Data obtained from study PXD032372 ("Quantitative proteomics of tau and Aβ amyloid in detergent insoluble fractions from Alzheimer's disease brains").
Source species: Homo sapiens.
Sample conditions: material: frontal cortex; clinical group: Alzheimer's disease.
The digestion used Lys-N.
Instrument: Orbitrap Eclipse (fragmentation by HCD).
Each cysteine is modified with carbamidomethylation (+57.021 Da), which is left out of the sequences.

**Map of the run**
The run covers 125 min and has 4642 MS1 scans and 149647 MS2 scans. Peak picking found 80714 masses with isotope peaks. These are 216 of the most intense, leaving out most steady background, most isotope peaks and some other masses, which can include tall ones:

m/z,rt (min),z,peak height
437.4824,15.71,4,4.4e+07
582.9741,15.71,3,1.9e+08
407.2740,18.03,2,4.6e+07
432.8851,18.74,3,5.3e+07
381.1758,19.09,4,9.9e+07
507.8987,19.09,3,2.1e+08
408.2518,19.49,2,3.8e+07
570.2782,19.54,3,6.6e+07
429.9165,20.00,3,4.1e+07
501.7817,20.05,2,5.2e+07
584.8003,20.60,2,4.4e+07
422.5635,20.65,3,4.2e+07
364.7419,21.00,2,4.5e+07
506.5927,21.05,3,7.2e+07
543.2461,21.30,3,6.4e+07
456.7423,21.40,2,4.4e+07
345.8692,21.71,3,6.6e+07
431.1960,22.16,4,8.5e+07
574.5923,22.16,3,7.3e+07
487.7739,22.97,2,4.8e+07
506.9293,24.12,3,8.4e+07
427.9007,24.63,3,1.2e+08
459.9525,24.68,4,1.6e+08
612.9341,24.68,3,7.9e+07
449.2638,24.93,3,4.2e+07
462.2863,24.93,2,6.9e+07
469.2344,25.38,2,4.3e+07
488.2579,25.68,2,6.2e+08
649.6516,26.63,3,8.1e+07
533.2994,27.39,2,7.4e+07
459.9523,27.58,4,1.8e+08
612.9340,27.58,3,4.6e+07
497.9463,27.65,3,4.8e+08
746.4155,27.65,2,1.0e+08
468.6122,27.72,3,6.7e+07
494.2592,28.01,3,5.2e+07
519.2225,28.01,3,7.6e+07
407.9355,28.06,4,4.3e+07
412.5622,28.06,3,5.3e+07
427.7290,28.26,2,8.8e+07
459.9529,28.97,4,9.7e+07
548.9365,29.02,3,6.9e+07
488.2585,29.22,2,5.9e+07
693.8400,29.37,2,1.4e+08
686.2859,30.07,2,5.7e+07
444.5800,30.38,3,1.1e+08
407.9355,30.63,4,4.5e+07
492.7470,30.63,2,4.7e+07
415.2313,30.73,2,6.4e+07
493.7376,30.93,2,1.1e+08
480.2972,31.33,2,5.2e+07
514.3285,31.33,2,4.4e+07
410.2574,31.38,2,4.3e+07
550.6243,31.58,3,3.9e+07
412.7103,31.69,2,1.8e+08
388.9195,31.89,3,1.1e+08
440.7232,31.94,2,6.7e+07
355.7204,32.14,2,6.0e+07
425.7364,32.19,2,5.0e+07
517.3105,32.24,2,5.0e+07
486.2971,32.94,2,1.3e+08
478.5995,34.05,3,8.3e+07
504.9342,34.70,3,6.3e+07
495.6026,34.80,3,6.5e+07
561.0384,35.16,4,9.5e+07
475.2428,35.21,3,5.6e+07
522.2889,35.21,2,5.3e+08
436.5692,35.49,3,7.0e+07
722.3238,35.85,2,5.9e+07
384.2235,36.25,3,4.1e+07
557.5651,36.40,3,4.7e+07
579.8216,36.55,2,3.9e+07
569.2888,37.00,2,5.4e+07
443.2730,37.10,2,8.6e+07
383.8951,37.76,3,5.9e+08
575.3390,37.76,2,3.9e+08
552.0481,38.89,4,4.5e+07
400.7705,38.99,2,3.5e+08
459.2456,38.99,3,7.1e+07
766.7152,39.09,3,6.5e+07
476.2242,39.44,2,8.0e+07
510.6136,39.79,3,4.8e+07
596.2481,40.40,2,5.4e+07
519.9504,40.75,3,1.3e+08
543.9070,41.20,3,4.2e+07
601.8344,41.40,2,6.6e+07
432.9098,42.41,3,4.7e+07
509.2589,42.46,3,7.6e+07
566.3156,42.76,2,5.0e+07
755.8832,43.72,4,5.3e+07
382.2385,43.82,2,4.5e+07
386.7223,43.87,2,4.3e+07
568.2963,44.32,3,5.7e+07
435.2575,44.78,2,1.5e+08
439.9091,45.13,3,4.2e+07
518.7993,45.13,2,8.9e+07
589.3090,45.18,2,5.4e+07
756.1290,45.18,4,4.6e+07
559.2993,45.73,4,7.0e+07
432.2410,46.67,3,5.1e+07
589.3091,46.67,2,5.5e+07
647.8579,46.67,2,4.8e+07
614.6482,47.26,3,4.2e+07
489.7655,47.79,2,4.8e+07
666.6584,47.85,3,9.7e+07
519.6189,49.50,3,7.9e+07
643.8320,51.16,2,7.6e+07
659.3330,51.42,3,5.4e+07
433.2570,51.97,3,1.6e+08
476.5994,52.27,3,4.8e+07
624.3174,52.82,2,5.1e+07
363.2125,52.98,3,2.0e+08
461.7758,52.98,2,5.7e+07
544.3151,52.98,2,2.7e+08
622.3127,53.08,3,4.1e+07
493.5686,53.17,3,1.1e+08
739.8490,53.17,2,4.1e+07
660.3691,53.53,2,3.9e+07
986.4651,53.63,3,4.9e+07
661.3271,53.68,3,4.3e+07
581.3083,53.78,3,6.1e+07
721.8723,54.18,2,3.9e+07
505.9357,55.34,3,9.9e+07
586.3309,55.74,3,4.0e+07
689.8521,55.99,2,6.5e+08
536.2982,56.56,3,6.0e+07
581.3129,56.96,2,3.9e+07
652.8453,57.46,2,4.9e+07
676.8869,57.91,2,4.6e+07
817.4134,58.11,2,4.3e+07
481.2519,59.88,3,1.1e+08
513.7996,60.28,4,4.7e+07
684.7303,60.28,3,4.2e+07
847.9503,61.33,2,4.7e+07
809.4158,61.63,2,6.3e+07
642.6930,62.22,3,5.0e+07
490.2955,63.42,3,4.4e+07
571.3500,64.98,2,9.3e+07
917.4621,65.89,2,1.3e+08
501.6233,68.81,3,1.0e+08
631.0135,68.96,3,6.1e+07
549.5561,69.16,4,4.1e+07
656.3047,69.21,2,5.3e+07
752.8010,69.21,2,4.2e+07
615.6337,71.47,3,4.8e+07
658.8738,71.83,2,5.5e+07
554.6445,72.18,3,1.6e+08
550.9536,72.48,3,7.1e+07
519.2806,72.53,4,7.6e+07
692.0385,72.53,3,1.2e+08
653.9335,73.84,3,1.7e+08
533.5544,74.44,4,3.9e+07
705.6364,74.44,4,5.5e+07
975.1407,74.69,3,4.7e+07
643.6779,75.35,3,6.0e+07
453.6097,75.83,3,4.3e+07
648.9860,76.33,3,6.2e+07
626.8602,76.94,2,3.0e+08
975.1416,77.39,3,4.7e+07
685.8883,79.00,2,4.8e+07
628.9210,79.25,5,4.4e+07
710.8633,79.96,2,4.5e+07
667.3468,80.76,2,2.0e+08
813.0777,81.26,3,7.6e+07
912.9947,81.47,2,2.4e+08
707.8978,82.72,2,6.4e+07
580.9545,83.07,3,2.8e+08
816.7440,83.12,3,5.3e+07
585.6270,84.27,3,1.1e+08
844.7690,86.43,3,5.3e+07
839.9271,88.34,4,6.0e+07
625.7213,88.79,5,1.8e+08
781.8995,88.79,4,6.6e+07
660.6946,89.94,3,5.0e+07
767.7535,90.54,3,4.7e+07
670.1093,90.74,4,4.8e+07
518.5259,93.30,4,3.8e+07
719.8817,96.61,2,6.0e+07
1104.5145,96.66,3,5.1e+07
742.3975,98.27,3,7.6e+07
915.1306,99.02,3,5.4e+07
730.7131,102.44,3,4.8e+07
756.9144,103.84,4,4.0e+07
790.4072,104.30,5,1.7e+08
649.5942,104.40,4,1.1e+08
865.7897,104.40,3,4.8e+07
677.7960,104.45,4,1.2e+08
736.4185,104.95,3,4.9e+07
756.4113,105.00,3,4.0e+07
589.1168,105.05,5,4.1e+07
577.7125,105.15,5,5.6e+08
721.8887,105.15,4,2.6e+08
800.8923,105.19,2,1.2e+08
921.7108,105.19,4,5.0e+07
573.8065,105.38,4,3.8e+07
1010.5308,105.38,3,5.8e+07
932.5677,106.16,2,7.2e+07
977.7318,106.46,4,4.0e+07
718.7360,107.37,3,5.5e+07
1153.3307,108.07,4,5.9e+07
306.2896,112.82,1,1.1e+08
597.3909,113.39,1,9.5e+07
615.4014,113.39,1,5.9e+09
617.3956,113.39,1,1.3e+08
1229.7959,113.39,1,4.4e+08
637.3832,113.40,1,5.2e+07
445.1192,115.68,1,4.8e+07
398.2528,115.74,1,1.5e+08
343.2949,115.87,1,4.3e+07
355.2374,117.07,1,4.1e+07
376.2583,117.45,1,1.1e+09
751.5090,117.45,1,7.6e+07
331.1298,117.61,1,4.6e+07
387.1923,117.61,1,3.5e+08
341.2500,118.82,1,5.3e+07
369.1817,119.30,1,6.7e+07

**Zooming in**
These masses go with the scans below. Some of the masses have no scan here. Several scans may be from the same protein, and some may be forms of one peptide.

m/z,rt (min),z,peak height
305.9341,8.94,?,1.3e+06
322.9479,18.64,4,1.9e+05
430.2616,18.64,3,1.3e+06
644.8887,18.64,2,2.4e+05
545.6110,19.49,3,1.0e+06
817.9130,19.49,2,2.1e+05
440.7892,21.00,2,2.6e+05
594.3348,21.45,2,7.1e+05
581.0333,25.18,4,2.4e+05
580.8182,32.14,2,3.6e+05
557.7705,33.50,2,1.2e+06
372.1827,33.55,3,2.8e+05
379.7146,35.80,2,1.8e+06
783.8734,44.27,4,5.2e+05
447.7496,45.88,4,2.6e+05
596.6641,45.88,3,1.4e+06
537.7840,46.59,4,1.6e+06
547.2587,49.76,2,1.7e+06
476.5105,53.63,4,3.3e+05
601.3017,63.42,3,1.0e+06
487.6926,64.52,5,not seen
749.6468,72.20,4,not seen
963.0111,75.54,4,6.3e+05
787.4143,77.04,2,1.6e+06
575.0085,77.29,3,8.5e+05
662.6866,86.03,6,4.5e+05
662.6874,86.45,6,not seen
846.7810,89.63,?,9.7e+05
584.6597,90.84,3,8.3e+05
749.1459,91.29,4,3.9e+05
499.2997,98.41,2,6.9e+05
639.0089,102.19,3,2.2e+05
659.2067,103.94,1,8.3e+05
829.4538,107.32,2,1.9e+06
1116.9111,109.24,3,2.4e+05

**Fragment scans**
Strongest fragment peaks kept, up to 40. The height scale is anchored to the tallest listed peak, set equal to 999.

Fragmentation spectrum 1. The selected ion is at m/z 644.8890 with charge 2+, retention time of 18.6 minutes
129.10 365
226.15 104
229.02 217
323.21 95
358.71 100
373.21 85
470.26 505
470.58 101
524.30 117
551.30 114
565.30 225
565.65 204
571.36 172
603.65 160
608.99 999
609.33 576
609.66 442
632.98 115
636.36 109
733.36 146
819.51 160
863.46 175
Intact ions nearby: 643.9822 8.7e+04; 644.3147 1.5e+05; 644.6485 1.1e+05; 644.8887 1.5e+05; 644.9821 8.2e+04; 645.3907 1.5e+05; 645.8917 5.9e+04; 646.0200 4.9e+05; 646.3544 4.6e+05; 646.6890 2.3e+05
Fragment annotation:
- y3, 373.21
- y4, 470.26
- y7, 863.46
- y9(2+), 524.30
- b7, 819.51
- b10(2+), 571.36
- int KPP, 323.21
Best match: KLLAHQKPPKE
Est. probability: 0.99
Protein: ATP-dependent 6-phosphofructokinase, liver type (PFKL, P17858)

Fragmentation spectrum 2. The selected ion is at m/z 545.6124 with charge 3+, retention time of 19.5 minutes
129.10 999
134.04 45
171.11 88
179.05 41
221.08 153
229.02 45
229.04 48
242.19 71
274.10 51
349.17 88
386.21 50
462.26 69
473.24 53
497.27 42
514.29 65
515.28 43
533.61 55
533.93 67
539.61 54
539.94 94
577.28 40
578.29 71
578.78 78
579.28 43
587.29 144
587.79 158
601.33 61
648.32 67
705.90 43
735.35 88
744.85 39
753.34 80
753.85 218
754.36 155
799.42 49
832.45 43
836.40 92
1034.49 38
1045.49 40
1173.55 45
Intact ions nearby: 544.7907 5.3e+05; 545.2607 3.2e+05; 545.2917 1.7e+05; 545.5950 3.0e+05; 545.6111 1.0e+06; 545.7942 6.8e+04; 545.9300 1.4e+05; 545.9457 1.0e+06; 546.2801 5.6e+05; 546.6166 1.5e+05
Fragment annotation:
- y1, 134.04
- y2, 221.08
- y3, 349.17
- y4, 462.26
- y5, 577.28
- y6, 648.32
- y7, 735.35
- y8, 836.40
- y10, 1034.49
- b4, 386.21
- b5, 514.29
- b6, 601.33
- b8, 799.42
- b12, 1173.55
- b12(2+), 587.29
- y15-H2O(2+), 744.85
- b5-NH3, 497.27
- b12-H2O(2+), 578.29
- b12-NH3(2+), 578.78
- precursor-H2O(3+), 539.61
- precursor-NH3(3+), 539.94
- int SAD, 274.10
- b12(2+)+i, 587.79
Best match: KGAEKSPTTSADLKSD
Est. probability: 0.99
Protein: Isoform 2 of Breast carcinoma-amplified sequence 1 (BCAS1, O75363-2)

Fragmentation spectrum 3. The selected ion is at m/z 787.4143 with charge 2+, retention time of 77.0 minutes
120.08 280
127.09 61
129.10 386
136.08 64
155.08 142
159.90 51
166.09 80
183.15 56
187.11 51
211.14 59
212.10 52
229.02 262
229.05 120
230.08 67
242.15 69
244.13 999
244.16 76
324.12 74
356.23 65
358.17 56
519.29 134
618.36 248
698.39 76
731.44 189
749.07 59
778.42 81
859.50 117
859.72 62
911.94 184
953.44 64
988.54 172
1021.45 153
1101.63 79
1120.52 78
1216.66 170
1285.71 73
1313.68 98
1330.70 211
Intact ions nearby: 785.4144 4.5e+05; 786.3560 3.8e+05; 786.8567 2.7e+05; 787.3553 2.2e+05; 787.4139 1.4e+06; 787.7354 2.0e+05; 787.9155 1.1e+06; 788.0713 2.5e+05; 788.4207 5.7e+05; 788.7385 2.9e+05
Fragment annotation:
- y3, 244.13
- y4, 358.17
- b3, 356.23
- b4, 519.29
- b5, 618.36
- b6, 731.44
- b7, 859.50
- b8, 988.54
- b9, 1101.63
- b10, 1216.66
- b11, 1330.70
- b11-NH3, 1313.68
- precursor-H2O(2+), 778.42
- int PG-CO, 127.09
- int PG, 155.08
- int NP, 212.10
- int DN, 230.08
- int LQ, 242.15
- imm. Y, 136.08
Best match: KNIYVLQELDNPGA
Est. probability: 0.99
Protein: X-ray repair cross-complementing protein 6 (XRCC6, P12956)

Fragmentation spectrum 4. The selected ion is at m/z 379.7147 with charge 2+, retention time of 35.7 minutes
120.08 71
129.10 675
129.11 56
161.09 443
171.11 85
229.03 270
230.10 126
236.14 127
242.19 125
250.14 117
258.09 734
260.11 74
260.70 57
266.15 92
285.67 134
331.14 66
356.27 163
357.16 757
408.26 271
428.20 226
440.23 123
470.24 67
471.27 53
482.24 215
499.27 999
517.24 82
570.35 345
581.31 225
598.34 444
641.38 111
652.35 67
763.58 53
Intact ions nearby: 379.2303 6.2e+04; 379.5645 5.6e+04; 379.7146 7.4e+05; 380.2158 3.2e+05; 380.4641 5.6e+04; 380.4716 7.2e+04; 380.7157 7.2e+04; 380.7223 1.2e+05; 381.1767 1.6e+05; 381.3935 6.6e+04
Fragment annotation:
- y2, 161.09
- y5, 517.24
- b2, 242.19
- b4, 499.27
- b4(2+), 250.14
- b5, 598.34
- b4-NH3, 482.24
- b5-NH3, 581.31
- b6-NH3, 652.35
- a5, 570.35
- int CVA, 331.14
- int PCV, 357.16
- int PCVA, 428.20
- int LPCV, 470.24
Best match: KLPCVAA
Est. probability: 0.90
Protein: Citrate synthase, mitochondrial (CS, O75390)

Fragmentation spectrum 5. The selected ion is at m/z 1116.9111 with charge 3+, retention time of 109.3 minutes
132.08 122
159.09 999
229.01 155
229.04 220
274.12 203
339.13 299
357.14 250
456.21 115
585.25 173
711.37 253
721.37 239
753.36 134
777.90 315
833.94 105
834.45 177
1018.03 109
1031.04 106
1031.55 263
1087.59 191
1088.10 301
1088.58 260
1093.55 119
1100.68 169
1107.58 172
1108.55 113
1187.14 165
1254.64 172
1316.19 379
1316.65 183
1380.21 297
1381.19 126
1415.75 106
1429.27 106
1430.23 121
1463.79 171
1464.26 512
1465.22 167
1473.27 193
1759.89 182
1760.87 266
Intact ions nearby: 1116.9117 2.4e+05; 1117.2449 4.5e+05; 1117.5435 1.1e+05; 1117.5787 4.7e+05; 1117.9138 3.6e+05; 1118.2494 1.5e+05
Fragment annotation:
- b7, 711.37
- b11, 1107.58
- b12, 1254.64
- b15(2+), 833.94
- b19(2+), 1031.04
- b20(2+), 1087.59
- b26(2+), 1429.27
- y25-H2O(2+), 1415.75
- b27-NH3(2+), 1464.26
- int PTEEQ, 585.25
- imm. W, 159.09
- b15(2+)+i, 834.45
- b20(2+)+i, 1088.10
Best match: KGGEEPLPEGLFWLLVTGHIPTEEQVSWLS
Est. probability: 0.60
Protein: Citrate synthase, mitochondrial (CS, O75390), if the peptide is right

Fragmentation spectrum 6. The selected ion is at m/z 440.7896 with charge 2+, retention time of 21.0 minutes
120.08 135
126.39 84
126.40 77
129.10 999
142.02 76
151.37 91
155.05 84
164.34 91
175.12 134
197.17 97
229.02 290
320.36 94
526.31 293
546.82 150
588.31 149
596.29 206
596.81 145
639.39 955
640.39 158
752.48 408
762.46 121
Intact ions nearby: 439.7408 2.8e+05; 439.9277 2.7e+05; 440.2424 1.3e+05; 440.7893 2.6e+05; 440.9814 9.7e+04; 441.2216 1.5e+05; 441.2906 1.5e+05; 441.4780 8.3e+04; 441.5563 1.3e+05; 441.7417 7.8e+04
Fragment annotation:
- y1, 175.12
- y4, 526.31
- y5, 639.39
- y6, 752.48
Best match: KIITHLR
Est. probability: 0.90
Protein: Metaxin-1 (MTX1, Q13505)

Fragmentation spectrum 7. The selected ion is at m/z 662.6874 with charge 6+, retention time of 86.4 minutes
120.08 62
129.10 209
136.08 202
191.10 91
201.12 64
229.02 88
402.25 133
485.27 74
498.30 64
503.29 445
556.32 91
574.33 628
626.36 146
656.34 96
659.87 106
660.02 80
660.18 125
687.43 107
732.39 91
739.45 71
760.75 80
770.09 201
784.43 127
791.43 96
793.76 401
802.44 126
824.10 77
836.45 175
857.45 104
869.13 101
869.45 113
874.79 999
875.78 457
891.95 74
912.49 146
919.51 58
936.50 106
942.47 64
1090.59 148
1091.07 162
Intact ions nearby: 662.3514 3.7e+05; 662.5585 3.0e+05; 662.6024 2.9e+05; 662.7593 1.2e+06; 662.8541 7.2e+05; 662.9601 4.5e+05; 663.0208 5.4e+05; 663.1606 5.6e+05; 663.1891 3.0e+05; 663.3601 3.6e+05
Fragment annotation:
- y9(2+), 485.27
- y15(2+), 791.43
- y24(3+), 919.51
- b12-NH3(2+), 656.34
- imm. Y, 136.08
Best match: KEVGKDVSDEKLRDYIWNTLNSGRVVPGYGHAVLR
Est. probability: 0.60
Protein: Citrate synthase, mitochondrial (CS, O75390), if the peptide is right

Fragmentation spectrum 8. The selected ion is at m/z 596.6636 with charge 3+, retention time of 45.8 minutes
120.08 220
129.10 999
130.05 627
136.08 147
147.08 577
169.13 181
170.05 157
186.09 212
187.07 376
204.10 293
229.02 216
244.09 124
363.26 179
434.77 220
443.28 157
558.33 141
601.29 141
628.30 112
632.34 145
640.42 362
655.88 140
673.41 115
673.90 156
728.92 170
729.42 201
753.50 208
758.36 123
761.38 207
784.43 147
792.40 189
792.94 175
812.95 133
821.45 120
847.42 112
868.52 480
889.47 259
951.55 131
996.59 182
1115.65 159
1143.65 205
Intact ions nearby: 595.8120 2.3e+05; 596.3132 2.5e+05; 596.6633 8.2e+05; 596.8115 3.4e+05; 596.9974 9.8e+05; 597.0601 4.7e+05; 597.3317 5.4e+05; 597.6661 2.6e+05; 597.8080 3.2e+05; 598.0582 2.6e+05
Fragment annotation:
- y1, 147.08
- y2, 204.10
- y7, 792.40
- b5, 640.42
- b6, 753.50
- b7, 868.52
- b7(2+), 434.77
- b8, 996.59
- b9, 1143.65
- b12(2+), 728.92
- b13(2+), 792.94
- b14(2+), 821.45
- y1-NH3, 130.05
- y2-H2O, 186.09
- y2-NH3, 187.07
- y6-NH3, 628.30
- b11-H2O(2+), 655.88
- b13-NH3(2+), 784.43
- b14-NH3(2+), 812.95
- a9, 1115.65
- int DQ, 244.09
- imm. F, 120.08
- b12(2+)+i, 729.42
Best match: KRILELDQFKGQQGQ
Est. probability: 0.99
Protein: X-ray repair cross-complementing protein 6 (XRCC6, P12956)

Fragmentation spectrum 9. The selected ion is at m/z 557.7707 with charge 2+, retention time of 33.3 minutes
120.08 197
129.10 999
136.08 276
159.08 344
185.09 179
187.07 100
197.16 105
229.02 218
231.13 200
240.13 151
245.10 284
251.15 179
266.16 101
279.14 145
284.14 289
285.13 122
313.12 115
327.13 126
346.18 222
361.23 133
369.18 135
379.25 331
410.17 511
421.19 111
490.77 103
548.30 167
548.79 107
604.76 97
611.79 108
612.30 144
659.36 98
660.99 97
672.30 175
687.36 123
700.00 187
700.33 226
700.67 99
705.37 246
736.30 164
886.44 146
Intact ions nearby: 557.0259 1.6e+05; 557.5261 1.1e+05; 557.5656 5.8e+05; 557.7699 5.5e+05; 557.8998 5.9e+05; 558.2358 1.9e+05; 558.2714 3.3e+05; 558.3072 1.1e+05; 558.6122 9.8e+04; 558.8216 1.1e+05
Fragment annotation:
- y2, 313.12
- y3, 410.17
- y6, 736.30
- b2, 266.16
- b3, 379.25
- b6, 705.37
- y3-CH4SO, 346.18
- y6-CH4SO, 672.30
- b3-H2O, 361.23
- b6-H2O, 687.36
- int PND, 327.13
- imm. F, 120.08
Best match: KHLPNDPM(+15.99)F
Est. probability: 0.99
Protein: Citrate synthase, mitochondrial (CS, O75390)

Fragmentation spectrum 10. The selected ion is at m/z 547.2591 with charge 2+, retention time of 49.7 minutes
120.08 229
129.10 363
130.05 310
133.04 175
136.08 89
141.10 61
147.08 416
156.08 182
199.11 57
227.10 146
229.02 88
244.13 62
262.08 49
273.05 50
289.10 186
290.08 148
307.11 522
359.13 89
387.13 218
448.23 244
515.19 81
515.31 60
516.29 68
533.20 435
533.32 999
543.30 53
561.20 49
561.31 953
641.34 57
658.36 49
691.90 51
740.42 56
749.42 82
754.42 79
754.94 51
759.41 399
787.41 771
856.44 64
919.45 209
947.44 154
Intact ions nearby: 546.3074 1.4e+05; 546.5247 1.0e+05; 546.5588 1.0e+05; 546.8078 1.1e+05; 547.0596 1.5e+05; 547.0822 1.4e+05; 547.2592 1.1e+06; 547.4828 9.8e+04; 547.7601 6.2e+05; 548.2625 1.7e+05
Fragment annotation:
- y1, 147.08
- y2, 307.11
- y4, 533.20
- b4, 448.23
- b5, 561.31
- b6, 658.36
- b7, 787.41
- b8, 947.44
- y1-NH3, 130.05
- y2-H2O, 289.10
- y2-NH3, 290.08
- y4-H2O, 515.19
- b5-H2O, 543.30
- b6-NH3, 641.34
- a5, 533.32
- a7, 759.41
- a8, 919.45
- int PE-CO, 199.11
- int PE, 227.10
- int PEC, 387.13
- imm. F, 120.08
- imm. C(cam), 133.04
Best match: RGFSIPECQ
Est. probability: 0.99
Protein: Citrate synthase, mitochondrial (CS, O75390)

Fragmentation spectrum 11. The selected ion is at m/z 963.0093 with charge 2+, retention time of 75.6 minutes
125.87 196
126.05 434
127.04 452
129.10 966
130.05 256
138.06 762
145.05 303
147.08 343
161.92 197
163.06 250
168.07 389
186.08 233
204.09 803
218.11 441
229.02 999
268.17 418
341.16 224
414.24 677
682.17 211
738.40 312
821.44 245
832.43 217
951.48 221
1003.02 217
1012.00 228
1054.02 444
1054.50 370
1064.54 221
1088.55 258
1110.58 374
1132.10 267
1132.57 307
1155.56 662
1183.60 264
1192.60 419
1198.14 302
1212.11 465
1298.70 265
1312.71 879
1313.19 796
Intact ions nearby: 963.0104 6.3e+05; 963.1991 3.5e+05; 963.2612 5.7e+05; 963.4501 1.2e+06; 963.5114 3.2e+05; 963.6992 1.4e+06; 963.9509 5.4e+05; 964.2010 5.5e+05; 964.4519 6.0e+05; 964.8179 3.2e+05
Fragment annotation: no assignments
Best match: no confident match

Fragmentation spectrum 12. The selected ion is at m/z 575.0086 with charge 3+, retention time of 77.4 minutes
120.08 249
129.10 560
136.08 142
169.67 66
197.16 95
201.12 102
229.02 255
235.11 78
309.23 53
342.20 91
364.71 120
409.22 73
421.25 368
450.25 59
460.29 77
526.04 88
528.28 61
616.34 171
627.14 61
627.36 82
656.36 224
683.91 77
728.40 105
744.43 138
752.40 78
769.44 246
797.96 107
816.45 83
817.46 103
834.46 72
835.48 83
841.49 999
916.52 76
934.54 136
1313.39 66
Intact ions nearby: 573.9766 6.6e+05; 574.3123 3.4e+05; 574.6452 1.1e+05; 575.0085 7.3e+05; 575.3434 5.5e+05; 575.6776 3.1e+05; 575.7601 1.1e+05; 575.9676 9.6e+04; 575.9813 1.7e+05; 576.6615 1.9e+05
Fragment annotation:
- y5, 616.34
- y6, 744.43
- y7, 841.49
- y7(2+), 421.25
- y11(2+), 627.36
- y12(2+), 683.91
- y14(2+), 797.96
- b6, 656.36
- b7, 769.44
Best match: KDILADLIPKEQARI
Est. probability: 0.99
Protein: Citrate synthase, mitochondrial (CS, O75390)

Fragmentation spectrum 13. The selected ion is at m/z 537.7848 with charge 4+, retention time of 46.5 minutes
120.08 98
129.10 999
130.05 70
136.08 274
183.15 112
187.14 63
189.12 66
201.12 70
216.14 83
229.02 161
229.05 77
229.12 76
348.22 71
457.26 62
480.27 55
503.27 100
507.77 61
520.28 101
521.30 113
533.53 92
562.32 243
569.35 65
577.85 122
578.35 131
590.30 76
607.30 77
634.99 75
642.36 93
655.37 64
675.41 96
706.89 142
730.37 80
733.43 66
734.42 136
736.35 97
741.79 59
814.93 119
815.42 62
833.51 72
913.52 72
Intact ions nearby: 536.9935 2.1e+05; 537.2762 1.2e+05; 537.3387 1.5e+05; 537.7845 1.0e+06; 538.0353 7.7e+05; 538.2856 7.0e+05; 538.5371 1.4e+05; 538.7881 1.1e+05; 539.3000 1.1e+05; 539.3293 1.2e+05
Fragment annotation:
- y2, 189.12
- y6, 562.32
- y7, 675.41
- y9, 913.52
- y9(2+), 457.26
- y10(2+), 521.30
- y11(2+), 577.85
- y12(2+), 642.36
- y13(2+), 706.89
- y15(2+), 814.93
- b4, 520.28
- b5, 607.30
- b6, 736.35
- precursor-NH3(4+), 533.53
- imm. Y, 136.08
- y11(2+)+i, 578.35
Best match: KVEYSEEELKTHISKGTLG
Est. probability: 0.99
Protein: X-ray repair cross-complementing protein 6 (XRCC6, P12956)

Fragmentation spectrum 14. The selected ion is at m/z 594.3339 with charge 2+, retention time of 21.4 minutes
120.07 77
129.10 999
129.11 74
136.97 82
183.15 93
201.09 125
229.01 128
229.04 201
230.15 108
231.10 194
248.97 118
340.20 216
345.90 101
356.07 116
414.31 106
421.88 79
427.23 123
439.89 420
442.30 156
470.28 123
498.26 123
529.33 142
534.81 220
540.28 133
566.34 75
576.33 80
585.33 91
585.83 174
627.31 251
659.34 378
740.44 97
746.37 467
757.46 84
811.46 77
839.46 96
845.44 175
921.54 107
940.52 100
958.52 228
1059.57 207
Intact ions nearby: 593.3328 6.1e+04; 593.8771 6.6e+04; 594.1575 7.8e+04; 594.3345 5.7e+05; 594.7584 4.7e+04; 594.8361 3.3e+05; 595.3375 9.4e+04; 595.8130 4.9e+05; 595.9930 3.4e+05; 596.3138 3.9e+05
Fragment annotation:
- y1, 120.07
- y6, 659.34
- y7, 746.37
- y8, 845.44
- y9, 958.52
- y10, 1059.57
- b2, 230.15
- b4, 442.30
- b5, 529.33
- b7, 740.44
- b9(2+), 470.28
- b10(2+), 534.81
- y2-H2O, 231.10
- y9-H2O, 940.52
- b9-H2O, 921.54
- a4, 414.31
- precursor-H2O(2+), 585.33
- precursor-NH3(2+), 585.83
- int AE, 201.09
- int PNK, 340.20
- int PNKAE, 540.28
Best match: KTLVSPNKAET
Est. probability: 0.99
Protein: Isoform 2 of Breast carcinoma-amplified sequence 1 (BCAS1, O75363-2) (or a close relative)

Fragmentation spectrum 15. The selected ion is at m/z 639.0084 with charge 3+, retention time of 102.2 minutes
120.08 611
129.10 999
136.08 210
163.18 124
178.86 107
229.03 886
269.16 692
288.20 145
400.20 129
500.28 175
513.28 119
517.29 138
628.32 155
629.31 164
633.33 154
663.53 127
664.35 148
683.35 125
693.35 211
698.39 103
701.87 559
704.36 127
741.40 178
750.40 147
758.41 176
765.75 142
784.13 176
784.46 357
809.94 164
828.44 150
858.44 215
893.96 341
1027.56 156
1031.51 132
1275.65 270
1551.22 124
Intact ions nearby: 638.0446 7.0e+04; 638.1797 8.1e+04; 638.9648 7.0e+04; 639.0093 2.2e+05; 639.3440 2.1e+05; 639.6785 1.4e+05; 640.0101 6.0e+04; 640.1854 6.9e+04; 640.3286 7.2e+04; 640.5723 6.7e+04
Fragment annotation:
- y2, 269.16
- y3, 400.20
- y4, 513.28
- y5, 628.32
- y6, 741.40
- y15(2+), 858.44
- y16(2+), 893.96
- b10, 1027.56
- b13(2+), 701.87
- b14(2+), 758.41
- b3-H2O(2+), 120.08
- b13-NH3(2+), 693.35
- precursor-NH3(3+), 633.33
Best match: KAGDLRDTGIFLDLMHL
Est. probability: 0.99
Protein: X-ray repair cross-complementing protein 6 (XRCC6, P12956)

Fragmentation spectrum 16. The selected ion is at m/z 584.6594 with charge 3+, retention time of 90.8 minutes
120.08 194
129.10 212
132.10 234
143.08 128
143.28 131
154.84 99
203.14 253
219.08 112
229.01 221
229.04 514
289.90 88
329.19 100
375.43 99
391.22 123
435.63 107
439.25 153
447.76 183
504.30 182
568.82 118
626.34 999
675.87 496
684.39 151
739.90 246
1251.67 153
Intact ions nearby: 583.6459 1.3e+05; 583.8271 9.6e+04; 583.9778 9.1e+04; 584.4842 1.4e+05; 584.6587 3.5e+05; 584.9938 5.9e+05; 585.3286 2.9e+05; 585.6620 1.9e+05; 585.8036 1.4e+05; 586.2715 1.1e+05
Fragment annotation:
- y1, 132.10
- y2, 203.14
- b7(2+), 391.22
- b8(2+), 447.76
- b9(2+), 504.30
- b10(2+), 568.82
- b11, 1251.67
- b11(2+), 626.34
- b12(2+), 675.87
- b13(2+), 739.90
- b8-NH3(2+), 439.25
- int AA, 143.08
Best match: KRPEAAQLLEDVQAAL
Est. probability: 0.99
Protein: Cysteine--tRNA ligase, cytoplasmic (CARS1, P49589)

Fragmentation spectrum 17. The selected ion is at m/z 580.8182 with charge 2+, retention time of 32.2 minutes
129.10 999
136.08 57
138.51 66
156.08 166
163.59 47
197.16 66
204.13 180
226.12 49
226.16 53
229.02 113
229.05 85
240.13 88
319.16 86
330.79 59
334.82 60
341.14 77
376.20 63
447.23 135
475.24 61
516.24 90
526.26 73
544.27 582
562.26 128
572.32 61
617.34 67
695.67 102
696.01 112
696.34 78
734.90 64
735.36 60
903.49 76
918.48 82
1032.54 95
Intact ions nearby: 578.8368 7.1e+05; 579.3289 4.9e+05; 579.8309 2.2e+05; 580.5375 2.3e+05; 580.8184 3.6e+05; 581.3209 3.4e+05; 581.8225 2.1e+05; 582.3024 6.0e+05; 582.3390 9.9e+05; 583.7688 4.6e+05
Fragment annotation:
- y2, 204.13
- y3, 319.16
- y5, 544.27
- y8, 903.49
- y9, 1032.54
- y1-H2O, 129.10
- y5-H2O, 526.26
- b2-H2O, 240.13
- int PQD, 341.14
Best match: KEVFIPQDGK
Est. probability: 0.99
Protein: Cysteine--tRNA ligase, cytoplasmic (CARS1, P49589)

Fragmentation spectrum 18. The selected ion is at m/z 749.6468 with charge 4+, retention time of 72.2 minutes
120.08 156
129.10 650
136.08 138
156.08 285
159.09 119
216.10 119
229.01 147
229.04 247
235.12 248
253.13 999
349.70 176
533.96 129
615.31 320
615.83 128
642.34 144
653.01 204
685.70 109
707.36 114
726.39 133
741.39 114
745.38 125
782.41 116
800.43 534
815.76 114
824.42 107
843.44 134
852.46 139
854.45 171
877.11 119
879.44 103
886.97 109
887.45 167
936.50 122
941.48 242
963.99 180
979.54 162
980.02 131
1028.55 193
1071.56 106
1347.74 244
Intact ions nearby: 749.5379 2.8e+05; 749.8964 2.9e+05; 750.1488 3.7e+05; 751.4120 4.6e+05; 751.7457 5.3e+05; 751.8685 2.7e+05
Fragment annotation:
- y1, 156.08
- y2, 253.13
- y15(2+), 800.43
- y15(3+), 533.96
- y19(2+), 979.54
- y20(3+), 685.70
- y21(2+), 1071.56
- b6, 726.39
- b7, 854.45
- b8, 941.48
- b22(3+), 782.41
- y2-H2O, 235.12
- precursor-NH3(4+), 745.38
- int QS, 216.10
- imm. W, 159.09
Best match: KISNPWQSPSGTLPALRTSHGEVISVPH
Est. probability: 0.90
Protein: Metaxin-1 (MTX1, Q13505)

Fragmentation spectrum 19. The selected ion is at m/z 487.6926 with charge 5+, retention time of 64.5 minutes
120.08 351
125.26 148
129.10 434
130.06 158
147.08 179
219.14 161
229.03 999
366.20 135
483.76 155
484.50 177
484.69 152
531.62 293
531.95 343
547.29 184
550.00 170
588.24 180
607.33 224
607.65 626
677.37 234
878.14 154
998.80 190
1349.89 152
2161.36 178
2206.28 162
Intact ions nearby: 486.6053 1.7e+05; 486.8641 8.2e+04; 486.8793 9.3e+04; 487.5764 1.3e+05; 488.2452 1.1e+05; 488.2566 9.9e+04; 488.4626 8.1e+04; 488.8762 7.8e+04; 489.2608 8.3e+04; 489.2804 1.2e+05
Fragment annotation: no assignments
Best match: unidentified

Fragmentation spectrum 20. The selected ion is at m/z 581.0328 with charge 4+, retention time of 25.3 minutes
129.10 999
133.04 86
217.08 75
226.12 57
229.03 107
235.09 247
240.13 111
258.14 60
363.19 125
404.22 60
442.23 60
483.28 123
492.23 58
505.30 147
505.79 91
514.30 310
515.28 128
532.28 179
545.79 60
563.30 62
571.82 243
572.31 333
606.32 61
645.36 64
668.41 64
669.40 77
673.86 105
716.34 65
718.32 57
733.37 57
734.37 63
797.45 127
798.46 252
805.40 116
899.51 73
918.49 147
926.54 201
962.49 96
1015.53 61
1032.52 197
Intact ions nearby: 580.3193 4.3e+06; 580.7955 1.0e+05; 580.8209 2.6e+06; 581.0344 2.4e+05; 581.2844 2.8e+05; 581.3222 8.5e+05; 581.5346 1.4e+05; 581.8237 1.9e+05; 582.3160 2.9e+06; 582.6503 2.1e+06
Fragment annotation:
- y4, 404.22
- y5, 532.28
- y6, 645.36
- y9, 962.49
- y10(2+), 545.79
- y13(2+), 673.86
- b5, 515.28
- b5(2+), 258.14
- imm. C(cam), 133.04
Best match: KAESVCDGQAGQKTSEIQARGT
Est. probability: 0.90
Protein: Isoform 2 of Breast carcinoma-amplified sequence 1 (BCAS1, O75363-2)

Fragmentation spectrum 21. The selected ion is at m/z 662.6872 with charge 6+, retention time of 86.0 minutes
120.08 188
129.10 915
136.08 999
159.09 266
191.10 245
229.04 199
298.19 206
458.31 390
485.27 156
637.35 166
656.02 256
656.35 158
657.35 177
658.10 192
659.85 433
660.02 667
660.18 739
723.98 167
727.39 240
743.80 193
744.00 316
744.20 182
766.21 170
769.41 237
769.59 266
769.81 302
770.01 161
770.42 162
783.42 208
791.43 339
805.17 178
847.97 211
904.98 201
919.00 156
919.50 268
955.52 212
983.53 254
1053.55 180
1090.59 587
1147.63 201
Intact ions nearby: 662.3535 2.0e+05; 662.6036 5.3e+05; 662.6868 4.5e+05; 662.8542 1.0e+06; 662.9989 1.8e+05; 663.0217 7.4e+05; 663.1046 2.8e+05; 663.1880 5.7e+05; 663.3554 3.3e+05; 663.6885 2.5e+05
Fragment annotation:
- y4, 458.31
- y5(2+), 298.19
- y9(2+), 485.27
- y15(2+), 791.43
- y16(2+), 847.97
- y18(2+), 955.52
- y18(3+), 637.35
- y24(3+), 919.50
- b6, 657.35
- b12-NH3(2+), 656.35
- precursor-NH3(6+), 659.85
- imm. Y, 136.08
- imm. W, 159.09
- precursor-NH3(6+)+i, 660.02
- precursor-NH3(6+)+2i, 660.18
Best match: KEVGKDVSDEKLRDYIWNTLNSGRVVPGYGHAVLR
Est. probability: 0.60
Protein: Citrate synthase, mitochondrial (CS, O75390), if the peptide is right

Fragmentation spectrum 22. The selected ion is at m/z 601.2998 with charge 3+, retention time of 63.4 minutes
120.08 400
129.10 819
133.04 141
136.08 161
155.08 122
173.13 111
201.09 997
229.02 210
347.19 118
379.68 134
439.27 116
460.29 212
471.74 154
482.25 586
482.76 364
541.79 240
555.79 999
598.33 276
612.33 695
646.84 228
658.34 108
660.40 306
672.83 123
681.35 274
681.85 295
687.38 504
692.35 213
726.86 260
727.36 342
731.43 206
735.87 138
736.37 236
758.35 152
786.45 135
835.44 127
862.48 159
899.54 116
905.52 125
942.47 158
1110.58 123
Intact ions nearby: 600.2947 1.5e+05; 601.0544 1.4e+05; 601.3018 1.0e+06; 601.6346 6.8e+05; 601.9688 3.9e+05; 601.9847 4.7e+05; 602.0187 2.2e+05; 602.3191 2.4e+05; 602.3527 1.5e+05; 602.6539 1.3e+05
Fragment annotation:
- b8, 835.44
- b9(2+), 482.25
- b10, 1110.58
- b10(2+), 555.79
- b11(2+), 612.33
- b12(2+), 692.35
- b13(2+), 735.87
- y2-H2O, 201.09
- b7-NH3, 681.35
- b13-H2O(2+), 726.86
- b13-NH3(2+), 727.36
- imm. F, 120.08
- imm. C(cam), 133.04
Best match: KAALQEGHQFLCSIEA
Est. probability: 0.90
Protein: Bis(5'-nucleosyl)-tetraphosphatase [asymmetrical] (NUDT2, P50583)

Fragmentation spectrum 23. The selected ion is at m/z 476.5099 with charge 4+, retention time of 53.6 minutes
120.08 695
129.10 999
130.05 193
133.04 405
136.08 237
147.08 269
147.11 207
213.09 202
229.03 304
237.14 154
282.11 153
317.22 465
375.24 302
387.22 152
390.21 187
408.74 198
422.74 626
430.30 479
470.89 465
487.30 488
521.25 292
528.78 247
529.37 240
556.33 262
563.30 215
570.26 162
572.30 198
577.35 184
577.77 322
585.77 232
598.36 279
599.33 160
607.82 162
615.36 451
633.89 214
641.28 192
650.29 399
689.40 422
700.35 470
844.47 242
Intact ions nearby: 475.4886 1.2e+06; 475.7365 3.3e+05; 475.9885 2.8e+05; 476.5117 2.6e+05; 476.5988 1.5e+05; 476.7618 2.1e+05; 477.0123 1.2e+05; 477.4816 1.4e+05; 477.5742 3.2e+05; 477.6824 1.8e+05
Fragment annotation:
- y1, 147.11
- y3, 317.22
- y4, 430.30
- y5, 529.37
- y6, 689.40
- b7(2+), 387.22
- b8, 844.47
- b8(2+), 422.74
- b10(2+), 528.78
- b11(2+), 572.30
- b12(2+), 607.82
- y1-H2O, 129.10
- b11-H2O(2+), 563.30
- imm. F, 120.08
- imm. C(cam), 133.04
Best match: KGRVFANAPDSACVIGLK
Est. probability: 0.99
Protein: ATP-dependent 6-phosphofructokinase, liver type (PFKL, P17858)

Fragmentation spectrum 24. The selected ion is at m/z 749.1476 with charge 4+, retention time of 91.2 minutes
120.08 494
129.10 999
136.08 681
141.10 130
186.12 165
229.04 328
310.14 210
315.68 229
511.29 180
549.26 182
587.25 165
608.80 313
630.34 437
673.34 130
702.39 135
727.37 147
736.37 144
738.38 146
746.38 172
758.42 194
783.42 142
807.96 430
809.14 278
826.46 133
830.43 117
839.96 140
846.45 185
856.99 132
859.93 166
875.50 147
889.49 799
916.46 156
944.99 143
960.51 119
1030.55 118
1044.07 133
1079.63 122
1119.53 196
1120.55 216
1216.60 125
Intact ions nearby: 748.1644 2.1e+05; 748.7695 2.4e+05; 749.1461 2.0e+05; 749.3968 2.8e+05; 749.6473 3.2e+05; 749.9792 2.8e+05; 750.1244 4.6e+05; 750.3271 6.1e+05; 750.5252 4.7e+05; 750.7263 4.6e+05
Fragment annotation:
- y6, 630.34
- y6(2+), 315.68
- y10, 1119.53
- y11(2+), 608.80
- y19(2+), 1120.55
- b13(2+), 758.42
- b14(2+), 807.96
- b15(2+), 889.49
- b18(2+), 1044.07
- y16-NH3(2+), 916.46
- int GK, 186.12
- int PPD, 310.14
- int PEGKV, 511.29
- int PPDYN, 587.25
- imm. F, 120.08
- imm. Y, 136.08
Best match: KRLGSLVDEFKELVYPPDYNPEGKVT
Est. probability: 0.90
Protein: X-ray repair cross-complementing protein 6 (XRCC6, P12956)

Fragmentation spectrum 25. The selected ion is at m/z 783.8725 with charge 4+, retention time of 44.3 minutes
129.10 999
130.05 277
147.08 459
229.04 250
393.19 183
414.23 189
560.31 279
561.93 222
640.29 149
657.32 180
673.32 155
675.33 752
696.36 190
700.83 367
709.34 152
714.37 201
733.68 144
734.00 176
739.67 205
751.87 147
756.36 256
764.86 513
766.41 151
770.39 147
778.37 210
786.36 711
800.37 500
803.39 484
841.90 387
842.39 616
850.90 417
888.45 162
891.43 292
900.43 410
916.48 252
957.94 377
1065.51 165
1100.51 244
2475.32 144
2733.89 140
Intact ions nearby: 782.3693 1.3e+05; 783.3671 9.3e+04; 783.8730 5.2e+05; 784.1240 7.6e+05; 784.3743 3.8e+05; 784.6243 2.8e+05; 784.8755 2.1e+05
Fragment annotation:
- y1, 147.08
- y5, 560.31
- y6, 675.33
- y7, 803.39
- y8, 916.48
- b6, 714.37
- b12(2+), 700.83
- b13(2+), 764.86
- b14(2+), 800.37
- b15(2+), 850.90
- b16(2+), 900.43
- b17(2+), 957.94
- b19(2+), 1065.51
- b20(3+), 739.67
- y1-NH3, 130.05
- y6-H2O, 657.32
- y7-NH3, 786.36
- y7-H2O(2+), 393.19
- y10-NH3, 1100.51
- b6-H2O, 696.36
- b13-NH3(2+), 756.36
- b15-H2O(2+), 841.90
- b15-NH3(2+), 842.39
- b16-H2O(2+), 891.43
- int GDKL, 414.23
Best match: KQEAKEPAQCTEQATVDTNSLQN(+0.98)GDKLQ
Est. probability: 0.90
Protein: Isoform 2 of Breast carcinoma-amplified sequence 1 (BCAS1, O75363-2) (or a close relative)

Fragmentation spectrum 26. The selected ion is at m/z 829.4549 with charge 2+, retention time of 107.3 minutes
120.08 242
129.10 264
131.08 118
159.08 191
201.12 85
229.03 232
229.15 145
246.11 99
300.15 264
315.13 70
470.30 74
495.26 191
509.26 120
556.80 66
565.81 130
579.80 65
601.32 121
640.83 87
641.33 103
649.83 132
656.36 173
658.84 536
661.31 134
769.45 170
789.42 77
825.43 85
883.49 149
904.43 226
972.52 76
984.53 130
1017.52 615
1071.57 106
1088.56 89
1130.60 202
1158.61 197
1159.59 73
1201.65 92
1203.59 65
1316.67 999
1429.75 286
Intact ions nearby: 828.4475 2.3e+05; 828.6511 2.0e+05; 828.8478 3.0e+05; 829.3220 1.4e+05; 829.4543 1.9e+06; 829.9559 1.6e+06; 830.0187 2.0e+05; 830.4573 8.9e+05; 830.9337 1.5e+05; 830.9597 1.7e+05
Fragment annotation:
- y2, 229.15
- b2, 159.08
- b3, 246.11
- b7, 661.31
- b8, 789.42
- b9, 904.43
- b10, 1017.52
- b10(2+), 509.26
- b11, 1130.60
- b11(2+), 565.81
- b12, 1201.65
- b12(2+), 601.32
- b13, 1316.67
- b13(2+), 658.84
- b14, 1429.75
- b4-H2O, 315.13
- b11-H2O(2+), 556.80
- b13-H2O(2+), 649.83
- a2, 131.08
- int LAD, 300.15
- int LKDI, 470.30
Best match: SASSTNLKDILADLIP
Est. probability: 0.99
Protein: Citrate synthase, mitochondrial (CS, O75390)

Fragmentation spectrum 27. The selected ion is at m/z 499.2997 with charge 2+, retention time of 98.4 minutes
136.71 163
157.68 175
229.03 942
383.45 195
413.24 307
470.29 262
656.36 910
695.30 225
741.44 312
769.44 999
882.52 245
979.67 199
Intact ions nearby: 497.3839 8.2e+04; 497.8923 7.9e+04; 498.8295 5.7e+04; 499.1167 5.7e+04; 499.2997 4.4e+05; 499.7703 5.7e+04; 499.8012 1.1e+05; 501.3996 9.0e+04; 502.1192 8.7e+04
Relative to scan 26, this peptide measures about 660.31 Da lighter. Shifted by that mass: scan 26's b11 to 470.29 (b4 here), b13 to 656.36 (b6 here), b14 to 769.44 (b7 here).
Fragment annotation:
- b4, 470.29
- b6, 656.36
- b7, 769.44
- b8, 882.52
- int DILA, 413.24
Best match: KDILADLIP
Est. probability: 0.99
Protein: Citrate synthase, mitochondrial (CS, O75390)

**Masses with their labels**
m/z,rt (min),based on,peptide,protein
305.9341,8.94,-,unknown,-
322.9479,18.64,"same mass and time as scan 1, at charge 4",KLLAHQKPPKE,PFKL
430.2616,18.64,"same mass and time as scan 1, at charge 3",KLLAHQKPPKE,PFKL
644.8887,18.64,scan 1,KLLAHQKPPKE,PFKL
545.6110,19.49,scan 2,KGAEKSPTTSADLKSD,BCAS1
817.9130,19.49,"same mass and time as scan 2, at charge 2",KGAEKSPTTSADLKSD,BCAS1
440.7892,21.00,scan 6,KIITHLR,MTX1
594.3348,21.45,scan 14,KTLVSPNKAET,BCAS1 (or a close relative)
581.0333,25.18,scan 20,KAESVCDGQAGQKTSEIQARGT,BCAS1
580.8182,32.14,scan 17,KEVFIPQDGK,CARS1
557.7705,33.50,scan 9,KHLPNDPM(+15.99)F,CS
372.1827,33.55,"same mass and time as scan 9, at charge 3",KHLPNDPM(+15.99)F,CS
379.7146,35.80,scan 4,KLPCVAA,CS
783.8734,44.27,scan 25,KQEAKEPAQCTEQATVDTNSLQN(+0.98)GDKLQ,BCAS1 (or a close relative)
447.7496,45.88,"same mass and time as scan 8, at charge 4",KRILELDQFKGQQGQ,XRCC6
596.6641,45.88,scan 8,KRILELDQFKGQQGQ,XRCC6
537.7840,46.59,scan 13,KVEYSEEELKTHISKGTLG,XRCC6
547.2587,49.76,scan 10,RGFSIPECQ,CS
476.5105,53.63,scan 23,KGRVFANAPDSACVIGLK,PFKL
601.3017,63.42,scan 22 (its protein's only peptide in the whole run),KAALQEGHQFLCSIEA,NUDT2 (rests on one peptide)
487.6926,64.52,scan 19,unknown,-
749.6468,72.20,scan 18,KISNPWQSPSGTLPALRTSHGEVISVPH,MTX1
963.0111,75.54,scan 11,unknown,-
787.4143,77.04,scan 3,KNIYVLQELDNPGA,XRCC6
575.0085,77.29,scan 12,KDILADLIPKEQARI,CS
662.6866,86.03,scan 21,KEVGKDVSDEKLRDYIWNTLNSGRVVPGYGHAVLR (uncertain),"CS, if the peptide is right"
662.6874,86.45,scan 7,KEVGKDVSDEKLRDYIWNTLNSGRVVPGYGHAVLR (uncertain),"CS, if the peptide is right"
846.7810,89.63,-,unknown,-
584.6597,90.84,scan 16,KRPEAAQLLEDVQAAL,CARS1
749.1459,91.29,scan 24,KRLGSLVDEFKELVYPPDYNPEGKVT,XRCC6
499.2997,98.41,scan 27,KDILADLIP,CS
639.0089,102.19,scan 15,KAGDLRDTGIFLDLMHL,XRCC6
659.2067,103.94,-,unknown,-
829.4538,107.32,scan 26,SASSTNLKDILADLIP,CS
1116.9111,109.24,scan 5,KGGEEPLPEGLFWLLVTGHIPTEEQVSWLS (uncertain),"CS, if the peptide is right"

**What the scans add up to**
- Scans 1 and 23: 2 peptides of ATP-dependent 6-phosphofructokinase, liver type (PFKL, P17858). These scans cover residues 386-396 and 696-713 of its 780 residues.
- Scans 2, 14, 20 and 25: 4 peptides of Isoform 2 of Breast carcinoma-amplified sequence 1 (BCAS1, O75363-2). These scans cover residues 292-302, 312-333, 354-369 and 525-552 of its 614 residues. 2 of the peptides could also come from a close relative.
- Scans 3, 8, 13, 15 and 24: 5 peptides of X-ray repair cross-complementing protein 6 (XRCC6, P12956). These scans cover residues 100-128, 189-205, 516-541 and 556-574 of its 609 residues.
- Scans 4, 9, 10, 12, 26 and 27: 6 peptides of Citrate synthase, mitochondrial (CS, O75390). These scans cover residues 27-48, 94-102, 208-214 and 366-374 of its 466 residues. Scans 5, 7 and 21 may belong here too.
- Scans 6 and 18: 2 peptides of Metaxin-1 (MTX1, Q13505). These scans cover residues 190-224 of its 466 residues.
- Scans 16 and 17: 2 peptides of Cysteine--tRNA ligase, cytoplasmic (CARS1, P49589). These scans cover residues 39-48 and 118-133 of its 748 residues.